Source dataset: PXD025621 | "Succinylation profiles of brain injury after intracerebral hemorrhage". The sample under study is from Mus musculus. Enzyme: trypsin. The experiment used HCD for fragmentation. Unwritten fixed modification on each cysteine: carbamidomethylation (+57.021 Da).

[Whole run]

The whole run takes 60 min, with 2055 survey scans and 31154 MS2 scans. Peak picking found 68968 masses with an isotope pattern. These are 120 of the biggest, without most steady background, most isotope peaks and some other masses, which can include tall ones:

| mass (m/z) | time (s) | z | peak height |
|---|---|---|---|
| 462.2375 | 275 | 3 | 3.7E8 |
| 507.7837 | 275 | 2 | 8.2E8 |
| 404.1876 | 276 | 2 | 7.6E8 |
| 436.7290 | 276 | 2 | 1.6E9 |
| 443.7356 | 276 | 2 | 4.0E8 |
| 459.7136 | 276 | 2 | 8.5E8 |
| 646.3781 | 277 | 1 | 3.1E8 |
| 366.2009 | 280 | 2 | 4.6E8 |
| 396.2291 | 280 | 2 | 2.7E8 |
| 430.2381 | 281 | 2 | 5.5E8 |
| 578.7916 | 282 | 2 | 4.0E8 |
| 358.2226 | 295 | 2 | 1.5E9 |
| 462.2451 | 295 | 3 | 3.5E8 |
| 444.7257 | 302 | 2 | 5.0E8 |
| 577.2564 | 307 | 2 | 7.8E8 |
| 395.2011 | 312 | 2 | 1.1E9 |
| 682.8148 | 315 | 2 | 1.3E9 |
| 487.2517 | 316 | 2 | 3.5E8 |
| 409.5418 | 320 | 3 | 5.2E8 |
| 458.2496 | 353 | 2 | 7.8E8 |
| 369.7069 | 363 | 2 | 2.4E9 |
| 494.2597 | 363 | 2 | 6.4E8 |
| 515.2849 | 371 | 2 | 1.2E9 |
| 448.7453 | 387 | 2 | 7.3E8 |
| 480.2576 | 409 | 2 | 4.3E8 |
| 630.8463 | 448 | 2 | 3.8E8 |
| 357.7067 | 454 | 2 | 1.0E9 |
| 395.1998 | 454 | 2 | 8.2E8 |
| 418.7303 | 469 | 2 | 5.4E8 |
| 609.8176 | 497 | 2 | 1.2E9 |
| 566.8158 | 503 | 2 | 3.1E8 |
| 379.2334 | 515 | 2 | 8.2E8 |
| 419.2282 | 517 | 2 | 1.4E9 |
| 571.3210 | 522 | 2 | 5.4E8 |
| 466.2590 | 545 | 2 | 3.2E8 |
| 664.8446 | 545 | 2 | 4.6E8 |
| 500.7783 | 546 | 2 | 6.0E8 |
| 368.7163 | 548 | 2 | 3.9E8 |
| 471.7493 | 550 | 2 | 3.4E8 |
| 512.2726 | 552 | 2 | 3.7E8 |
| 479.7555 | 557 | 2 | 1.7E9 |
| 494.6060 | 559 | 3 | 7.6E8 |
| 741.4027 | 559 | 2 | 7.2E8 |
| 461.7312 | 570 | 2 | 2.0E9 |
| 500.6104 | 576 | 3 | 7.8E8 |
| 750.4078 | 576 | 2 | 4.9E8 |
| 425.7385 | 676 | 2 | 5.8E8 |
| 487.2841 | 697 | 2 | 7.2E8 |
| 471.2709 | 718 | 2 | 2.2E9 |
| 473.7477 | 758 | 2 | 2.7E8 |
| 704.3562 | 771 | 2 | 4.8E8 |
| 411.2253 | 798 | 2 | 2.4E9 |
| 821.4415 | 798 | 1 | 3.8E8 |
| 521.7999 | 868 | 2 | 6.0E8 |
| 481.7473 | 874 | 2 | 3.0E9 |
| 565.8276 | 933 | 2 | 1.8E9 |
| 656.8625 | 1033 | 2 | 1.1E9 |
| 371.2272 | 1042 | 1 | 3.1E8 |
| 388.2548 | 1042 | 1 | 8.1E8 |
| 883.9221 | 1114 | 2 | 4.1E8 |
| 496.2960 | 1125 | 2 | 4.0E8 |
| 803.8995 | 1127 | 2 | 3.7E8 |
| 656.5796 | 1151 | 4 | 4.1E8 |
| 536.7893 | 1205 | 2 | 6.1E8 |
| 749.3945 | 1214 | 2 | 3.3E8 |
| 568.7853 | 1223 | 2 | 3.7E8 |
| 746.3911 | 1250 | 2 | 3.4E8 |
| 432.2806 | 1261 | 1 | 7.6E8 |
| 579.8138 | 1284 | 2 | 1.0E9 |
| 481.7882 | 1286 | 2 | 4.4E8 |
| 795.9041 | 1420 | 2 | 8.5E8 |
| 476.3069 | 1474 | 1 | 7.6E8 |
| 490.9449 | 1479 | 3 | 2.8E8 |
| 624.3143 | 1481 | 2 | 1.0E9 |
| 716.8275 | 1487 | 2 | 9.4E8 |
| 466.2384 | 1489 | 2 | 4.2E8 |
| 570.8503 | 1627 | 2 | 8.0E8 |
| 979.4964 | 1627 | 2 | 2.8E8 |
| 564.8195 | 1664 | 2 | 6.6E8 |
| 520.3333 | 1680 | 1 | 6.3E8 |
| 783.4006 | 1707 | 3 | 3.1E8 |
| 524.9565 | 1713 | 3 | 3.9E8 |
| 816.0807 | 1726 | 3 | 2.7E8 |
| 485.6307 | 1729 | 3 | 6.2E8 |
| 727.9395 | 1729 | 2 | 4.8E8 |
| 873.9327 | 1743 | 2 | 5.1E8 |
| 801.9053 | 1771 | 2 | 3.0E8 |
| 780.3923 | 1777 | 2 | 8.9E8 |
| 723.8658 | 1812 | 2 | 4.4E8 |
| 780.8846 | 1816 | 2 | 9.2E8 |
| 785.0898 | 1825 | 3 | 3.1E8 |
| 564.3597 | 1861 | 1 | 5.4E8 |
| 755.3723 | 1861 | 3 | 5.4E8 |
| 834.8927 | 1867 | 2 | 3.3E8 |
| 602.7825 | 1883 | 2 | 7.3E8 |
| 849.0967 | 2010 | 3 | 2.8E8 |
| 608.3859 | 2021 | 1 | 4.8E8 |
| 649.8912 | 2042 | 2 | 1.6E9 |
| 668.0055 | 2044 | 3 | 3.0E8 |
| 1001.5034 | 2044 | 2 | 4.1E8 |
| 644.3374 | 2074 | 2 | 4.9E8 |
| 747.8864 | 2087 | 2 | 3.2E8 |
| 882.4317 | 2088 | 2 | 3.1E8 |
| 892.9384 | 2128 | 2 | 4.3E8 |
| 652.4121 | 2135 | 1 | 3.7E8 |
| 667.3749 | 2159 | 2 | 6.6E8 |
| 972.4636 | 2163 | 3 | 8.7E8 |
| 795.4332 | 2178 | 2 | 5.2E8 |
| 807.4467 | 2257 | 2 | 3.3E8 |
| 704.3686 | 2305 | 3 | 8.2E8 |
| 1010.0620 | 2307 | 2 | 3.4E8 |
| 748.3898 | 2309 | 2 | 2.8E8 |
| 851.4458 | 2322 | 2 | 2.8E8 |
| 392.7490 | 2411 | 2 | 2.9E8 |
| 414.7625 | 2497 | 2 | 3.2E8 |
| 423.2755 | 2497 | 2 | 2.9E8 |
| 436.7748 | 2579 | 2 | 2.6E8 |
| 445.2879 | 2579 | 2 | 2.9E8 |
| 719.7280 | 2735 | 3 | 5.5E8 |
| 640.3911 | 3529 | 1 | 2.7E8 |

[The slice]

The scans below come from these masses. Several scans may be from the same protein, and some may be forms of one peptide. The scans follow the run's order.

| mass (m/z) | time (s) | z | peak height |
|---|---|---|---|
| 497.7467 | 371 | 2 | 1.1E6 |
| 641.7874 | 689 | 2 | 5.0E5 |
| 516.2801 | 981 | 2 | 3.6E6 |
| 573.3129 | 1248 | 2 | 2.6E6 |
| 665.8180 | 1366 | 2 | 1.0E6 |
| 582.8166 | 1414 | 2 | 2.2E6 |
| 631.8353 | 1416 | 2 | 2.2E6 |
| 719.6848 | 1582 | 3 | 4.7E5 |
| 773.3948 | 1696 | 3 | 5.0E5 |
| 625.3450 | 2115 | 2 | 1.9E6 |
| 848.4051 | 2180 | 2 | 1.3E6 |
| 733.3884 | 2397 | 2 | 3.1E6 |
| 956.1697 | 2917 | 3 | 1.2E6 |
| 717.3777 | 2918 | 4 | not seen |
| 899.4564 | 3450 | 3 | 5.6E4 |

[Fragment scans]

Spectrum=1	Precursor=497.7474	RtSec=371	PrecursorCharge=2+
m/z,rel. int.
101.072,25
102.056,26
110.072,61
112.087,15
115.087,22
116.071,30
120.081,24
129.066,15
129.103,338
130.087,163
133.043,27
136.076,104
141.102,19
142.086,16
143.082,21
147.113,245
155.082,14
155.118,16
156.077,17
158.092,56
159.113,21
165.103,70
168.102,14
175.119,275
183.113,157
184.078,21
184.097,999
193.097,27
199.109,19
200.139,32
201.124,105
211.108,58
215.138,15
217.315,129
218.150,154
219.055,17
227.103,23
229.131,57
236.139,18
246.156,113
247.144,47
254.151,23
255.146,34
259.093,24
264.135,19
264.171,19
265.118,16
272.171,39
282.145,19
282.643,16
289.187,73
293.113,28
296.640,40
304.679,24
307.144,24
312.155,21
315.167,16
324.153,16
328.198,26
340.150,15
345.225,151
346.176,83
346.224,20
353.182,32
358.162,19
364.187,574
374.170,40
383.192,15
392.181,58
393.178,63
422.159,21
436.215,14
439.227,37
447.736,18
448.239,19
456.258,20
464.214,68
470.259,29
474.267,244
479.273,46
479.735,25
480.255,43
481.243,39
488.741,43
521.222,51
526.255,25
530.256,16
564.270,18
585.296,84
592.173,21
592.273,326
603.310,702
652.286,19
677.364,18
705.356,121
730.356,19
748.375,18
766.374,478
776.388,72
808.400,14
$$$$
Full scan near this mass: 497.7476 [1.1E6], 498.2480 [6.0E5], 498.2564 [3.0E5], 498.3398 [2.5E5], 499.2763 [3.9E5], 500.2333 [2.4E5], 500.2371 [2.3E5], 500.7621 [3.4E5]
Peaks accounted for:
102.056 → Imm-E
112.087 → Imm-R-NH3
136.076 → Imm-Y
158.092 → y1-NH3
175.119 → y1
201.124 → a1
229.131 → y2-NH3
246.156 → y2
259.093 → internal-EE
265.118 → internal-YE-CO
293.113 → internal-YE
328.198 → y3-NH3
340.150 → internal-EEV-H2O
345.225 → y3
358.162 → internal-EEV
364.187 → a2
374.170 → b2-H2O
392.181 → b2
422.159 → internal-YEE
456.258 → y4-H2O
474.267 → y4
488.741 → parent-H2O++
521.222 → b3
585.296 → y5-H2O
603.310 → y5
766.374 → y6
Assignment: K(succ)YEEVAR
ID confidence: secure
Runners-up: nothing close
Protein: Tropomyosin alpha-3 chain (Tpm3, P21107) (or a close relative)

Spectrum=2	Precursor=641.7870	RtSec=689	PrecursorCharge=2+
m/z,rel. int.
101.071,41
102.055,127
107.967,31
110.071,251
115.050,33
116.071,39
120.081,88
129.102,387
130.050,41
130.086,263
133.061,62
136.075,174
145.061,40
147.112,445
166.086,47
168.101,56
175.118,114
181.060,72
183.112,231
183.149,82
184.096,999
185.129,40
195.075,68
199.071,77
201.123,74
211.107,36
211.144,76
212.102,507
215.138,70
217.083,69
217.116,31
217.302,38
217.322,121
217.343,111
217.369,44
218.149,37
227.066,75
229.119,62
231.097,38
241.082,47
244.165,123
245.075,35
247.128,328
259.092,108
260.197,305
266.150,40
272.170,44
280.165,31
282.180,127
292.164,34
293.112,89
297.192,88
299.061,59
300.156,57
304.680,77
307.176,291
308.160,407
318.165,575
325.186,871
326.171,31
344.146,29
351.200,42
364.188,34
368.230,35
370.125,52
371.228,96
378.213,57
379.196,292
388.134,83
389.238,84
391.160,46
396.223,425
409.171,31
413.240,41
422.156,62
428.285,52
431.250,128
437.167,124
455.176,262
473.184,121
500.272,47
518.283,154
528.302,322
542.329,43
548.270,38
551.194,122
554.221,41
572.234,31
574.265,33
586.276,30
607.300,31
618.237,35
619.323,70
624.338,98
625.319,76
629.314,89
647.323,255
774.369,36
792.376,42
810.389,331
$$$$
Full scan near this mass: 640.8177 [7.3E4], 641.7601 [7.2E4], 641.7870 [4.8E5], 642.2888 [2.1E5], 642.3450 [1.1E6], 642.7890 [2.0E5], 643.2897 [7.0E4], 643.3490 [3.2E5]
Peaks accounted for:
102.055 → a1
129.102 → y1-H2O
130.086 → y1-NH3
136.075 → Imm-Y
147.112 → y1
217.083 → a2
227.066 → b2-H2O
245.075 → b2
260.197 → y2
370.125 → internal-EEE-H2O
371.228 → y3-H2O
388.134 → internal-EEE
389.238 → y3
422.156 → internal-YEE
455.176 → b3-H2O
473.184 → b3
500.272 → y4-H2O
518.283 → y4
551.194 → internal-YEEE
618.237 → b4-H2O
629.314 → y5-H2O
647.323 → y5
792.376 → y6-H2O
810.389 → y6
Assignment: EDK(succ)YEEEIK
ID confidence: secure
Runners-up: nothing close
Protein: Tropomyosin alpha-3 chain (Tpm3, P21107) (or a close relative)

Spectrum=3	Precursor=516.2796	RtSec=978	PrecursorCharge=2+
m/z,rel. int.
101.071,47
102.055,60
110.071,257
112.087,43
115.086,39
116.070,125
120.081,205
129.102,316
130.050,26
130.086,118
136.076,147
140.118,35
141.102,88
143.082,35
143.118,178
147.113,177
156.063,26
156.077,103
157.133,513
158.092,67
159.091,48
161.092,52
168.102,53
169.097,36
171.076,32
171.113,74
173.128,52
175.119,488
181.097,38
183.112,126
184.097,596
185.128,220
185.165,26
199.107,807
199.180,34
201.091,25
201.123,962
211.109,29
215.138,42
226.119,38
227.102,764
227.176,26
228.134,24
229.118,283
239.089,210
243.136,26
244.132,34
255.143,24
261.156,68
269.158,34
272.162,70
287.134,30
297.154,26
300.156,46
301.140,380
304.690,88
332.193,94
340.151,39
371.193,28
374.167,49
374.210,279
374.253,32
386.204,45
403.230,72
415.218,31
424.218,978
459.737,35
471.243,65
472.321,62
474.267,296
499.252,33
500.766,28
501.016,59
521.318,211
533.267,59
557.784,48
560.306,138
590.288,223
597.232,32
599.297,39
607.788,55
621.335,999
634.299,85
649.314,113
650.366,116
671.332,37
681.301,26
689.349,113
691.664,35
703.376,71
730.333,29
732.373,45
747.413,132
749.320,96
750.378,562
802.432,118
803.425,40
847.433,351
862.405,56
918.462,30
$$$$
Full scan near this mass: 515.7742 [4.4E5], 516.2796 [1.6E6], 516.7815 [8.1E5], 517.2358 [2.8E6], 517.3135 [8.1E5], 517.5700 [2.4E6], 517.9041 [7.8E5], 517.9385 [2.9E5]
Peaks accounted for:
102.055 → Imm-E
112.087 → Imm-R-NH3
120.081 → Imm-F
157.133 → a2
158.092 → y1-NH3
175.119 → y1
185.128 → b2
386.204 → y2-NH3
403.230 → y2
415.218 → y6-H2O++
424.218 → y6++
459.737 → y7++
474.267 → y3
621.335 → y4
732.373 → y5-H2O
750.378 → y5
847.433 → y6
918.462 → y7
Assignment: LAPEFAK(succ)R
ID confidence: secure
Runners-up: nothing close
Protein: Peroxiredoxin-6 (Prdx6, O08709)

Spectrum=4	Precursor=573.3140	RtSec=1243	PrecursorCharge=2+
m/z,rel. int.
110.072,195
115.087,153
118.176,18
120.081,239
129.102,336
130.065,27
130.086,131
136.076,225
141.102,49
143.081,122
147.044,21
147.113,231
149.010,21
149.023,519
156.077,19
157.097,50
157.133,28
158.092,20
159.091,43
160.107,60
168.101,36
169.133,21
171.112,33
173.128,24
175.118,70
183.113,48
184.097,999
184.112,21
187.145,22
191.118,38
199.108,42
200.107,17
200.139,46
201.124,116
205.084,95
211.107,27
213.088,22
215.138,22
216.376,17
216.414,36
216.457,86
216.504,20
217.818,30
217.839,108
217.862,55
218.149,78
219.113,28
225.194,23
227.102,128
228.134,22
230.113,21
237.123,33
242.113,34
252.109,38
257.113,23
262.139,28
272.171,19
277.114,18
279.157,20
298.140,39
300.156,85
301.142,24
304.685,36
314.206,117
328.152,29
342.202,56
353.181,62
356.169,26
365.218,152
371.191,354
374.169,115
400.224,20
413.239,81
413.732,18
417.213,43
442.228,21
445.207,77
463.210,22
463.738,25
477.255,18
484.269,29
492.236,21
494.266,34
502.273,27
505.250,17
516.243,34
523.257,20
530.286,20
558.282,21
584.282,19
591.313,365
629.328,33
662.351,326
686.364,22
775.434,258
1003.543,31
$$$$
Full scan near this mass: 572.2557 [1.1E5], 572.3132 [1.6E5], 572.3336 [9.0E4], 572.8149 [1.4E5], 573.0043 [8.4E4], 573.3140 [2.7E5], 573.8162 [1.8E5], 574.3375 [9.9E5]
Peaks accounted for:
115.087 → a2
120.081 → Imm-F
129.102 → y1-H2O
130.086 → y1-NH3
143.081 → b2
147.113 → y1
200.139 → y2-H2O
201.124 → y2-NH3
218.149 → y2
298.140 → internal-APE
353.181 → b3-H2O
365.218 → y3
371.191 → b3
374.169 → internal-PEF
413.239 → internal-AK(succ)L
445.207 → internal-APEF
502.273 → y8++
591.313 → y5
662.351 → y6
775.434 → y7
1003.543 → y8
Assignment: AAK(succ)LAPEFAK
ID confidence: secure
Runners-up: nothing close
Protein: Peroxiredoxin-6 (Prdx6, O08709)

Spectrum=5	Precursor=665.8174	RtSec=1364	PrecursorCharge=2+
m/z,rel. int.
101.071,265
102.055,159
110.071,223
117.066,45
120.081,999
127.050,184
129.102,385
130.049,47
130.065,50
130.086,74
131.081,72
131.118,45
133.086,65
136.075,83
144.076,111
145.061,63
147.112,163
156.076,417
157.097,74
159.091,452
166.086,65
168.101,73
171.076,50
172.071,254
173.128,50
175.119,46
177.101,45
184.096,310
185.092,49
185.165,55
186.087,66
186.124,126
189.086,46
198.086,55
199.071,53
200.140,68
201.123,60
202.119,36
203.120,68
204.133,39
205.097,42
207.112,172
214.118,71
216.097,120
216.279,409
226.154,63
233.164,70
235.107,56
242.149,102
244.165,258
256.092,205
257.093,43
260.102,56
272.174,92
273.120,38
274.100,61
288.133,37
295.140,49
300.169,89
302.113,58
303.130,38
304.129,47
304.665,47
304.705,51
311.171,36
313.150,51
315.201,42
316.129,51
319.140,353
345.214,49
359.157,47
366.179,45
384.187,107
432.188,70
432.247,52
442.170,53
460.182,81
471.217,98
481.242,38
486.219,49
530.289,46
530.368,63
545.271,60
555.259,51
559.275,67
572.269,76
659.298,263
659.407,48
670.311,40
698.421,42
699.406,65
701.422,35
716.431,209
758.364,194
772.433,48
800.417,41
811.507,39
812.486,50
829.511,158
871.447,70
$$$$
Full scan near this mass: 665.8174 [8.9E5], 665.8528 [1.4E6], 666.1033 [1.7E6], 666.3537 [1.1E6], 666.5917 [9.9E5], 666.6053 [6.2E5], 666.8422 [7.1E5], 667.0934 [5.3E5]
Peaks accounted for:
102.055 → Imm-E
110.071 → Imm-H
117.066 → a2
127.050 → b2-H2O
145.061 → b2
156.076 → y1
159.091 → Imm-W
256.092 → b3-H2O
274.100 → b3
366.179 → y2-H2O
384.187 → y2
432.188 → a4
442.170 → b4-H2O
460.182 → b4
471.217 → y3
555.259 → b5-H2O
572.269 → y4
659.298 → y5
758.364 → y6
871.447 → y7
Assignment: GSEWLVSTSK(succ)H
ID confidence: probable
Runners-up: nothing close
Protein: Nondiscriminating glutamyl-tRNA synthetase EARS2, mitochondrial (Ears2, Q9CXJ1)

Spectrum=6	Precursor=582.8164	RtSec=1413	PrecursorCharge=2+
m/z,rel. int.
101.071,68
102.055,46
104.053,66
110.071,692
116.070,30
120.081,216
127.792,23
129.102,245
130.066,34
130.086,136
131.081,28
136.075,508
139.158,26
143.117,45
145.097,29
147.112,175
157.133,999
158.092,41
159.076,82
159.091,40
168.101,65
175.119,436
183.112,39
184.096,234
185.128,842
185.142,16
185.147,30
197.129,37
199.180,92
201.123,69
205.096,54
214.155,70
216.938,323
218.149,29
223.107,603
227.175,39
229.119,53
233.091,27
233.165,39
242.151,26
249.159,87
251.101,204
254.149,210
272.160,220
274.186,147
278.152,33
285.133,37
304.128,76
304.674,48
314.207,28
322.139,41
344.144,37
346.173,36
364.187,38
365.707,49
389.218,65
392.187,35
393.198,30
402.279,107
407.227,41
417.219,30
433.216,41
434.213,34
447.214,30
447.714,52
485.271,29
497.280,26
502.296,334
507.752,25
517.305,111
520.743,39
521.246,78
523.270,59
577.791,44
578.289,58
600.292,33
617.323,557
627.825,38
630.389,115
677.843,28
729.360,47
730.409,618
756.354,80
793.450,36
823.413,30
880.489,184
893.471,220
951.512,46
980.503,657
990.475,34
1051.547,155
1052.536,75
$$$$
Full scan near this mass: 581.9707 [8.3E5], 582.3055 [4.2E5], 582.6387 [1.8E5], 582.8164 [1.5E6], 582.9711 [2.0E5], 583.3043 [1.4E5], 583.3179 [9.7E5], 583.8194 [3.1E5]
Peaks accounted for:
131.081 → internal-AS-CO
136.075 → Imm-Y
157.133 → a2
158.092 → y1-NH3
159.076 → internal-AS
175.119 → y1
185.128 → b2
201.123 → internal-LD-CO
223.107 → internal-SY-CO
229.119 → internal-LD
233.091 → internal-SY-H2O
251.101 → internal-SY
254.149 → b3-H2O
272.160 → b3
274.186 → y2
304.128 → internal-ASY-H2O
322.139 → internal-ASY
344.144 → internal-DK(succ)
346.173 → internal-SYL-H2O
364.187 → internal-SYL
365.707 → y5++
485.271 → y3-NH3
502.296 → y3
600.292 → y4-NH3
617.323 → y4
730.409 → y5
893.471 → y6
980.503 → y7
1051.547 → y8
Assignment: LASYLDK(succ)VR
ID confidence: secure
Runners-up: nothing close
Protein: Keratin, type I cytoskeletal 10 (KRT10, P13645, Homo sapiens) (or a close relative), a common contaminant

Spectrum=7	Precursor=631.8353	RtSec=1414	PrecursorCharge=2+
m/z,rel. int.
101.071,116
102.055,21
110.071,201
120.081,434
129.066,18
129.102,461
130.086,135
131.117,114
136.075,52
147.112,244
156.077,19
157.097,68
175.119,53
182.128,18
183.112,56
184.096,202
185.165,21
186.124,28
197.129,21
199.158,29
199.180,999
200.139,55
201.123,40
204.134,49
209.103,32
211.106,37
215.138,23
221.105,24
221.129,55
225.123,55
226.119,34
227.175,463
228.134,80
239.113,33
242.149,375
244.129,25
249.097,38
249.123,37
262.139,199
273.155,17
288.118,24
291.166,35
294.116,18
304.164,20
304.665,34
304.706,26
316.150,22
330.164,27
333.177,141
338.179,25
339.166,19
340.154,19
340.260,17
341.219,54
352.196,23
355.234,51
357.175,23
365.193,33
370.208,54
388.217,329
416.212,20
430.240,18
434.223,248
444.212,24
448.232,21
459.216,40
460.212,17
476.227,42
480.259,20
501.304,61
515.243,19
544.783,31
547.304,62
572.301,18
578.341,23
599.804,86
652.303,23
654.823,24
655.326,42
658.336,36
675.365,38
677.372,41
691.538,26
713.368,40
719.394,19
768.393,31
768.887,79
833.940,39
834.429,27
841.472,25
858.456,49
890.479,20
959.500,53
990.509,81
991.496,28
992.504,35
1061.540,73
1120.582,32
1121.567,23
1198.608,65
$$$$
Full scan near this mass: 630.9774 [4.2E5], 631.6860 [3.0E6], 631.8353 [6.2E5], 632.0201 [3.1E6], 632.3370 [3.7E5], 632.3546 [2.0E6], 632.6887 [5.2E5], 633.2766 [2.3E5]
Peaks accounted for:
102.055 → Imm-E
120.081 → Imm-F
129.102 → a2
130.086 → y1-NH3
147.112 → y1
157.097 → b2
186.124 → y2-H2O
204.134 → y2
242.149 → y5-H2O++
273.155 → y3-H2O
291.166 → y3
304.164 → b3
370.208 → y4-H2O
388.217 → y4
480.259 → y8++
501.304 → y5
544.783 → y9-H2O++
858.456 → y7
959.500 → y8
Assignment: GVFTK(succ)ELPSGK
ID confidence: secure
Runners-up: nothing close
Protein: Peroxiredoxin-6 (Prdx6, O08709)

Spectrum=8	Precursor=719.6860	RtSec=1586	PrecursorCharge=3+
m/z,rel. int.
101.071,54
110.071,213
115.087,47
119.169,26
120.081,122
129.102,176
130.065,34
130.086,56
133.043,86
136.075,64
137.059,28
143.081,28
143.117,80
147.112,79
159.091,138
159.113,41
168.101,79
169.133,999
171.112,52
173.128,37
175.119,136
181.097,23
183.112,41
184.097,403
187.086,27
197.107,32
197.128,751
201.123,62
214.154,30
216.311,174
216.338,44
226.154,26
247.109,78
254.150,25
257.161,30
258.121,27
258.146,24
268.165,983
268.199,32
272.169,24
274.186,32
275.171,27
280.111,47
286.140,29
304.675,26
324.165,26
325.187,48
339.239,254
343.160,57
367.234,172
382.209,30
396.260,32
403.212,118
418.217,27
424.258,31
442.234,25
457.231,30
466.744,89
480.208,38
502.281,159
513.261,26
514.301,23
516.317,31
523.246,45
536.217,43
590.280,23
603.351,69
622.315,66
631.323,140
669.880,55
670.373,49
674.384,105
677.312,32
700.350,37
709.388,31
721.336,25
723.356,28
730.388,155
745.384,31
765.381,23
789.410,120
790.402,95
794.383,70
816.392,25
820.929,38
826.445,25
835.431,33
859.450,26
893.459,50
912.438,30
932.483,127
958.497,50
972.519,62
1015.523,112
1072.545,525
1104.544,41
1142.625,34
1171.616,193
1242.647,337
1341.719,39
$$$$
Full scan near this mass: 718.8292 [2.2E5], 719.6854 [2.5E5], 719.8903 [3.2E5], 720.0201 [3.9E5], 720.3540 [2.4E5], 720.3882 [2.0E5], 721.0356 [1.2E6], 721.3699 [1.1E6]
Peaks accounted for:
110.071 → Imm-H
133.043 → Imm-C(cam)
159.091 → Imm-W
175.119 → y1
257.161 → y2-NH3
258.121 → b2
274.186 → y2
516.317 → y4
523.246 → b5
603.351 → y5
622.315 → b6
674.384 → y6
723.356 → b7
789.410 → y7
794.383 → b8
893.459 → b9
1104.544 → y9
Assignment: AWGAHVTAVCSK(succ)DASELVR
ID confidence: probable
Runners-up: nothing close
Protein: NAD(P)H oxidoreductase RTN4IP1, mitochondrial (Rtn4ip1, Q924D0)

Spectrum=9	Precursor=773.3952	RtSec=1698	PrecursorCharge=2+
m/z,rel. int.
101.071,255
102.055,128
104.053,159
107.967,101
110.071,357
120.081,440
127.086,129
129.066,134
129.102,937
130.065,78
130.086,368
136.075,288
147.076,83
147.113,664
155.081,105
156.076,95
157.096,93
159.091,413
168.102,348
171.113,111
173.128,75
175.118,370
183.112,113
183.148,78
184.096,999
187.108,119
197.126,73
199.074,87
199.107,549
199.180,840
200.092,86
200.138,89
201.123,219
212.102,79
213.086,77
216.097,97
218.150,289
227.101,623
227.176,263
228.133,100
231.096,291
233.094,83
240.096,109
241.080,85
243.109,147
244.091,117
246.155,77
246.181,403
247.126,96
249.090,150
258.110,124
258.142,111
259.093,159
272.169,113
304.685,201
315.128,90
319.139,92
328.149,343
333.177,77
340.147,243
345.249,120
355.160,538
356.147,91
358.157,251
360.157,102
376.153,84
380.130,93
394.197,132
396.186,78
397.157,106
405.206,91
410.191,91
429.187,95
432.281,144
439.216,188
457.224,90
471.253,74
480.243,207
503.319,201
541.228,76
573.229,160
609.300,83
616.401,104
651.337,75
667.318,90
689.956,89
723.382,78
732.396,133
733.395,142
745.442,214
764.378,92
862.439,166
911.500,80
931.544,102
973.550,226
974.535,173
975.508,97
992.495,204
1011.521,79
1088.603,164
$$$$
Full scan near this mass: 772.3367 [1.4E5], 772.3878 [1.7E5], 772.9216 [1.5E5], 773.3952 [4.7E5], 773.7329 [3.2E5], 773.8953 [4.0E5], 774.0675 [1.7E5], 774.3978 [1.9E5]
Peaks accounted for: -
Assignment: no peptide assigned

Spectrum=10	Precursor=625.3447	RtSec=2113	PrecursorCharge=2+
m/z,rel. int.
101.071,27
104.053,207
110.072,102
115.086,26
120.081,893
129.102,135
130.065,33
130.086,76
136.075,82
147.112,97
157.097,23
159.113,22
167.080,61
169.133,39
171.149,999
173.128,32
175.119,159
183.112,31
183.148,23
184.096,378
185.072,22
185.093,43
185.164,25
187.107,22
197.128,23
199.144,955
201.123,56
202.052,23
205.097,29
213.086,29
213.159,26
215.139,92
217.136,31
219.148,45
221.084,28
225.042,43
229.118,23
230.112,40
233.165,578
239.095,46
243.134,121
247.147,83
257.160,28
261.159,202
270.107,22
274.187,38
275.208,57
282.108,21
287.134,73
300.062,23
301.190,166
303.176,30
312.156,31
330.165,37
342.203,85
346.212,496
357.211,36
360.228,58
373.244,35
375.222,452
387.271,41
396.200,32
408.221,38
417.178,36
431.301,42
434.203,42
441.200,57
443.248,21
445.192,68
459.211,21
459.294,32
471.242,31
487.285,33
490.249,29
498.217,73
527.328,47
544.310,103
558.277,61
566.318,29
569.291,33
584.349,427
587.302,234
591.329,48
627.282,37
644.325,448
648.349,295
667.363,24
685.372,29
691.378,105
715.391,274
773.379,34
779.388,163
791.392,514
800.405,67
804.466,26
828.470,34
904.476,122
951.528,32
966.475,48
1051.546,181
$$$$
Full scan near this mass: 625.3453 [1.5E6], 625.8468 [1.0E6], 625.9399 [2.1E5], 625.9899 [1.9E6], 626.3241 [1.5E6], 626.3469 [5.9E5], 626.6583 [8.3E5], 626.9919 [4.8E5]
Peaks accounted for:
120.081 → Imm-F
129.102 → y1-H2O
130.086 → y1-NH3
147.112 → y1
171.149 → a2
185.093 → internal-PD-CO
199.144 → b2
205.097 → internal-FG
213.086 → internal-PD
233.165 → internal-FI-CO
261.159 → internal-FI
270.107 → internal-GPD
346.212 → b3
357.211 → y2-H2O
360.228 → internal-VFI
375.222 → y2
396.200 → y6++
417.178 → internal-FGPD
431.301 → a4
441.200 → internal-PDK(succ)
459.294 → b4
490.249 → y3
498.217 → internal-GPDK(succ)
569.291 → y4-H2O
587.302 → y4
644.325 → y5
773.379 → y6-H2O
791.392 → y6
904.476 → y7
1051.546 → y8
Assignment: VVFIFGPDK(succ)K
ID confidence: secure
Runners-up: nothing close
Protein: Peroxiredoxin-6 (Prdx6, O08709)

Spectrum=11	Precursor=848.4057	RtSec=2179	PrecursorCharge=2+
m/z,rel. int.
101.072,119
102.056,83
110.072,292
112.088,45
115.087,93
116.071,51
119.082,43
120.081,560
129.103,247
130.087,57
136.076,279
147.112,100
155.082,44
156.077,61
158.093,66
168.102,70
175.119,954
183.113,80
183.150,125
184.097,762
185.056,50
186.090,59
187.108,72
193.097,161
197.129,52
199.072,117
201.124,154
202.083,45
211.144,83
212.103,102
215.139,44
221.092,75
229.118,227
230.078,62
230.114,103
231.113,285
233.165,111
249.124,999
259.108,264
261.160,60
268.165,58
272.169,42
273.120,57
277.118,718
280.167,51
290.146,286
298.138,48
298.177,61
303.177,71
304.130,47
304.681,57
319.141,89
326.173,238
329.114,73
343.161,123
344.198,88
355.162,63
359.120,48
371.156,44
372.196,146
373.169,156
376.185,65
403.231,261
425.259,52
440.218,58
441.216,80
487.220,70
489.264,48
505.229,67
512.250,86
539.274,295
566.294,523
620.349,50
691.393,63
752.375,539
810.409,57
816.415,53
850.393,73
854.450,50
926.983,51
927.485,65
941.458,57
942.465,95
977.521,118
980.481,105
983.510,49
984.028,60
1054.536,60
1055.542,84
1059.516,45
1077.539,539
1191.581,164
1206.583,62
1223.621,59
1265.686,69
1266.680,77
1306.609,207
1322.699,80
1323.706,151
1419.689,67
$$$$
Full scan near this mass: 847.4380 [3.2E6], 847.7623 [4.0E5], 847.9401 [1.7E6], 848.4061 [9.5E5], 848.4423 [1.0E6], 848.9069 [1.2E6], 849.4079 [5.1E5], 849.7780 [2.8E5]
Peaks accounted for:
102.056 → a1
112.088 → Imm-R-NH3
120.081 → Imm-F
136.076 → Imm-Y
158.093 → y1-NH3
175.119 → y1
201.124 → internal-ID-CO
202.083 → internal-DN-CO
212.103 → internal-NP
229.118 → internal-ID
230.078 → internal-DN
233.165 → internal-FI-CO
249.124 → a2
259.108 → b2-H2O
261.160 → internal-FI
273.120 → y2-NH3
277.118 → b2
290.146 → y2
298.177 → internal-PK(succ)-CO
326.173 → internal-PK(succ)
343.161 → internal-IDN
372.196 → b3-H2O
376.185 → internal-FID
403.231 → y3
440.218 → internal-NPK(succ)
487.220 → b4-H2O
505.229 → b4
512.250 → internal-PK(succ)W
539.274 → y7++
566.294 → y4
752.375 → y5
980.481 → y6
1077.539 → y7
1191.581 → y8
1306.609 → y9
1419.689 → y10
Assignment: EFIDNPK(succ)WYIDR
ID confidence: secure
Runners-up: nothing close
Protein: Mitochondrial chaperone BCS1 (Bcs1l, Q9CZP5)

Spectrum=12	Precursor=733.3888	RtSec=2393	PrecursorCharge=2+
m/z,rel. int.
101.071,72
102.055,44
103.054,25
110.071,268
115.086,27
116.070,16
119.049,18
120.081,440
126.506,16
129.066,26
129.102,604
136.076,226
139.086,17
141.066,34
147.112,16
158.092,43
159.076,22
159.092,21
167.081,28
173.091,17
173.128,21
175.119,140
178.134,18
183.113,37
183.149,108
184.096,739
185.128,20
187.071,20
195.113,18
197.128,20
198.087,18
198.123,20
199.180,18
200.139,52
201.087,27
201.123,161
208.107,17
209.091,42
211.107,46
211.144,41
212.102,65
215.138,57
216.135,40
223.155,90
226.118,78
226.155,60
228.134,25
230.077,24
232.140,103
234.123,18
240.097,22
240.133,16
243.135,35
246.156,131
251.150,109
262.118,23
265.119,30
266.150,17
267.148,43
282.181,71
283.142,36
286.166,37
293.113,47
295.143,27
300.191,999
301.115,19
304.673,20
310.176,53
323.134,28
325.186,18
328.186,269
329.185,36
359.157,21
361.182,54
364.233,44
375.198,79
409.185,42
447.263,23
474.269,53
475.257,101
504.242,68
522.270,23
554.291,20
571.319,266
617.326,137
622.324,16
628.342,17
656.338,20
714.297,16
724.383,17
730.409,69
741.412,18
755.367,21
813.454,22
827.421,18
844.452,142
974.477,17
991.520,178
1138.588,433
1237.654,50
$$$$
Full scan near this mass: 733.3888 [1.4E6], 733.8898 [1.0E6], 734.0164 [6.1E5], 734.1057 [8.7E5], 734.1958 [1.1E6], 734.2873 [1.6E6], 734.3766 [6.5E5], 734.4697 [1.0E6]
Peaks accounted for:
102.055 → Imm-E
120.081 → Imm-F
158.092 → y1-NH3
173.091 → internal-EA-CO
175.119 → y1
200.139 → internal-NI-CO
201.087 → internal-EA
201.123 → a1
215.138 → internal-LE-CO
228.134 → internal-NI
234.123 → internal-FN-CO
243.135 → internal-LE
246.156 → y2
262.118 → internal-FN
267.148 → internal-FF-CO
295.143 → internal-FF
300.191 → a2
310.176 → b2-H2O
328.186 → b2
375.198 → y3
409.185 → internal-FFN
447.263 → a3
475.257 → b3
504.242 → y4
522.270 → internal-FFNI
617.326 → y5
622.324 → b4
724.383 → parent-H2O++
730.409 → y6
827.421 → y7-NH3
844.452 → y7
991.520 → y8
1138.588 → y9
1237.654 → y10
Assignment: K(succ)VFFNILEEAR
ID confidence: secure
Runners-up: nothing close
Protein: Mitochondrial chaperone BCS1 (Bcs1l, Q9CZP5)

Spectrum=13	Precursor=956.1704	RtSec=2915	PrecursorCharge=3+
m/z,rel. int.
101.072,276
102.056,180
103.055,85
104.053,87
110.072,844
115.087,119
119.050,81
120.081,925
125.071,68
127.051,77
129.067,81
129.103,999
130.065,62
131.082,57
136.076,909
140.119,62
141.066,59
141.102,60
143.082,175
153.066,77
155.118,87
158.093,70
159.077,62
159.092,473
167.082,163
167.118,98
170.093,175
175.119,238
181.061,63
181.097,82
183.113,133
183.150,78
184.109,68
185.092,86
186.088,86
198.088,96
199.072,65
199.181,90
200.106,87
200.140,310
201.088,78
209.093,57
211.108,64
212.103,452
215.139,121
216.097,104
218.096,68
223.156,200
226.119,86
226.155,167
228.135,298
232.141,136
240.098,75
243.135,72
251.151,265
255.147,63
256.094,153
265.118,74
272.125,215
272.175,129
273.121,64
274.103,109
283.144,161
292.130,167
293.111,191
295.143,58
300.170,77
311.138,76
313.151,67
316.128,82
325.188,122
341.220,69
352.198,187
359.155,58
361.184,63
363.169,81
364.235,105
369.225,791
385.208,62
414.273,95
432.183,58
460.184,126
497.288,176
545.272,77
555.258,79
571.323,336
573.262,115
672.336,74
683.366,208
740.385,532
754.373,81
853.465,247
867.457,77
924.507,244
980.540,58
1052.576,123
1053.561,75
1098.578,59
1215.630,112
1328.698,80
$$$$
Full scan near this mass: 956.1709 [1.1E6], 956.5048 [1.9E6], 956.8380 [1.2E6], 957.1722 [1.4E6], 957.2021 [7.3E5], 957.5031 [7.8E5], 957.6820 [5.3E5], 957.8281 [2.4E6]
Peaks accounted for:
101.072 → Imm-Q
102.056 → Imm-E
110.072 → Imm-H
127.051 → b2-H2O
136.076 → Imm-Y
158.093 → y1-NH3
159.092 → Imm-W
175.119 → y1
255.147 → y2-NH3
256.094 → b3-H2O
272.175 → y2
274.103 → b3
352.198 → y3-NH3
363.169 → internal-YQA
364.235 → internal-HLL
369.225 → y3
460.184 → b4
497.288 → y4
545.272 → a5
555.258 → b5-H2O
573.262 → b5
672.336 → b6
683.366 → y5
740.385 → y6
853.465 → y7
924.507 → y8
1052.576 → y9
1215.630 → y10
1328.698 → y11
Assignment: GSEWLVSTSK(succ)HLLLYQALGWQPPR
ID confidence: secure
Runners-up: nothing close
Protein: Nondiscriminating glutamyl-tRNA synthetase EARS2, mitochondrial (Ears2, Q9CXJ1)

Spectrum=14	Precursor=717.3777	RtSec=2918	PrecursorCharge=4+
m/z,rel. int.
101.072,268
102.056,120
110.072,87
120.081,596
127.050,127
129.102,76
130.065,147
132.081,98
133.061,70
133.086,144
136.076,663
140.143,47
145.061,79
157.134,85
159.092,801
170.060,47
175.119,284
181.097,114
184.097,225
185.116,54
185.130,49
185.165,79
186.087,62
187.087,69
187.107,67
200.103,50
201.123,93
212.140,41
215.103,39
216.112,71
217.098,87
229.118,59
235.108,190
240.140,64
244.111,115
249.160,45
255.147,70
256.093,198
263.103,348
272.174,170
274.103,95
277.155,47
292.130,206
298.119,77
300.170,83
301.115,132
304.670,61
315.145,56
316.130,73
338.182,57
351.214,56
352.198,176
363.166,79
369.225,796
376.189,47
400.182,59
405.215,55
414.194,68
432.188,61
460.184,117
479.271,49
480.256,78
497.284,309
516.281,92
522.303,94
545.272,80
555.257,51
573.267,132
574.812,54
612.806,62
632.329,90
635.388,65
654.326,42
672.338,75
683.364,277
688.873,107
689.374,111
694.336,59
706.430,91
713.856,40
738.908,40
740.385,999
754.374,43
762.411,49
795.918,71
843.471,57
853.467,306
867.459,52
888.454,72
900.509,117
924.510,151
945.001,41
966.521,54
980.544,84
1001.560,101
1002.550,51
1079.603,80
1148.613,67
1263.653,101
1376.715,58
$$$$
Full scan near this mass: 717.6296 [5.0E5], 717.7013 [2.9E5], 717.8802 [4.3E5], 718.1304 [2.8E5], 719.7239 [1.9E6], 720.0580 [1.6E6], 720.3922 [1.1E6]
Same neutral mass as scan 13, at another charge and at about the same time. Recurring here: that scan's y1, y2, y3, y4, y5, y6, y7 and y8.
Peaks accounted for:
101.072 → Imm-Q
102.056 → Imm-E
110.072 → Imm-H
127.050 → b2-H2O
136.076 → Imm-Y
145.061 → b2
157.134 → internal-AL-CO
159.092 → Imm-W
175.119 → y1
185.116 → y3++
185.130 → internal-AL
187.107 → internal-VS
200.103 → internal-QA
216.112 → internal-GW-CO
244.111 → internal-GW
249.160 → internal-LY-CO
255.147 → y2-NH3
256.093 → b3-H2O
272.174 → y2
274.103 → b3
277.155 → internal-LY
292.130 → internal-YQ
298.119 → internal-EW-H2O
300.170 → internal-WL
315.145 → internal-WQ
316.130 → internal-EW
351.214 → y3-H2O
352.198 → y3-NH3
363.166 → internal-YQA
369.225 → y3
405.215 → internal-LYQ
432.188 → a4
460.184 → b4
479.271 → y4-H2O
480.256 → y4-NH3
497.284 → y4
545.272 → a5
555.257 → b5-H2O
573.267 → b5
654.326 → b6-H2O
672.338 → b6
683.364 → y5
740.385 → y6
853.467 → y7
924.510 → y8
Assignment: GSEWLVSTSK(succ)HLLLYQALGWQPPR
ID confidence: secure
Runners-up: nothing close
Protein: Nondiscriminating glutamyl-tRNA synthetase EARS2, mitochondrial (Ears2, Q9CXJ1)

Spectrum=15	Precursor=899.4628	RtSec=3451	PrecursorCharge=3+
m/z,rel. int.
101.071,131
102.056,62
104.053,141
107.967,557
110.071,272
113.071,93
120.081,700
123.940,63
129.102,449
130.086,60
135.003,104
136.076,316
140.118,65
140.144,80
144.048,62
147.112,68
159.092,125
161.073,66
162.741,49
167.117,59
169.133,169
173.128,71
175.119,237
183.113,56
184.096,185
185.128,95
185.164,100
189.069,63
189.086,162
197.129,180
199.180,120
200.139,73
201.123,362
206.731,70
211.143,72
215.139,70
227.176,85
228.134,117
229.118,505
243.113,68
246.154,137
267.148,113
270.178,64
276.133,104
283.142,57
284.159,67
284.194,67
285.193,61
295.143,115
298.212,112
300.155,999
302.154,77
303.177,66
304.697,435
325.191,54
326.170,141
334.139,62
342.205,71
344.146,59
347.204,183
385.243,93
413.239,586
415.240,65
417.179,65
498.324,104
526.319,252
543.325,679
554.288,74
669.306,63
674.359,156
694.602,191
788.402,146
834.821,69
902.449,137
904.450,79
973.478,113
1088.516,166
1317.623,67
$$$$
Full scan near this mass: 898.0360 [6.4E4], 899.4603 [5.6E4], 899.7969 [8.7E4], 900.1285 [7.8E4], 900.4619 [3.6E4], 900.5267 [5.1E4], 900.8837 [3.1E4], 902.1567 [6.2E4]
Peaks accounted for:
102.056 → Imm-E
104.053 → Imm-M
175.119 → y1
201.123 → a2
229.118 → b2
246.154 → y2
284.194 → internal-LLG
298.212 → internal-LAI
300.155 → b3
302.154 → internal-LGM
326.170 → internal-LDP
347.204 → y3
385.243 → a4
413.239 → b4
415.240 → internal-LLGM
417.179 → internal-GMLD
498.324 → a5
526.319 → b5
543.325 → y5
669.306 → internal-PVEK(succ)D
674.359 → y6
788.402 → y7
902.449 → y8
973.478 → y9
1088.516 → y10
Assignment: DLAILLGMLDPVEK(succ)DANNMPVTAR
ID confidence: secure
Runners-up: nothing close
Protein: a variant or close relative of Peroxiredoxin-6 (Prdx6, O08709)

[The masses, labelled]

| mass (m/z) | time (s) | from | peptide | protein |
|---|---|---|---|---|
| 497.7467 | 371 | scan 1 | K(succ)YEEVAR | Tpm3 (or a close relative) |
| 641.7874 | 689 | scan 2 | EDK(succ)YEEEIK | Tpm3 (or a close relative) |
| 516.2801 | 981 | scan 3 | LAPEFAK(succ)R | Prdx6 |
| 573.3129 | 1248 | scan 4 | AAK(succ)LAPEFAK | Prdx6 |
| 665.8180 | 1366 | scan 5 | GSEWLVSTSK(succ)H | Ears2 |
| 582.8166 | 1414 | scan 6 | LASYLDK(succ)VR | KRT10 of Homo sapiens (or a close relative), a contaminant |
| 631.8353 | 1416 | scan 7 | GVFTK(succ)ELPSGK | Prdx6 |
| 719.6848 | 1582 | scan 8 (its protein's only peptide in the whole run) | AWGAHVTAVCSK(succ)DASELVR | Rtn4ip1 (rests on one peptide) |
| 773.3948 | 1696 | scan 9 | unknown | - |
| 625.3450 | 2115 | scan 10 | VVFIFGPDK(succ)K | Prdx6 |
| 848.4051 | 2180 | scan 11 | EFIDNPK(succ)WYIDR | Bcs1l |
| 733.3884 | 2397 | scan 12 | K(succ)VFFNILEEAR | Bcs1l |
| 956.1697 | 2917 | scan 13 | GSEWLVSTSK(succ)HLLLYQALGWQPPR | Ears2 |
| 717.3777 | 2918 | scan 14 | GSEWLVSTSK(succ)HLLLYQALGWQPPR | Ears2 |
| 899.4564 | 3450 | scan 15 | DLAILLGMLDPVEK(succ)DANNMPVTAR | a variant or close relative of Prdx6 |

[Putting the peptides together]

- Scans 1 and 2: 2 peptides of Tropomyosin alpha-3 chain (Tpm3, P21107). These scans cover residues 162-168 and 219-227 of its 285 residues. Each could also come from a close relative.
- Scans 3, 4, 7, 10 and 15: 5 peptides of Peroxiredoxin-6 (Prdx6, O08709) or of its close relatives.
- Scans 5, 13 and 14: 2 peptides of Nondiscriminating glutamyl-tRNA synthetase EARS2, mitochondrial (Ears2, Q9CXJ1). These scans cover residues 247-270 of its 523 residues.
- Scans 11 and 12: 2 peptides of Mitochondrial chaperone BCS1 (Bcs1l, Q9CZP5). These scans cover residues 145-155 and 207-218 of its 418 residues.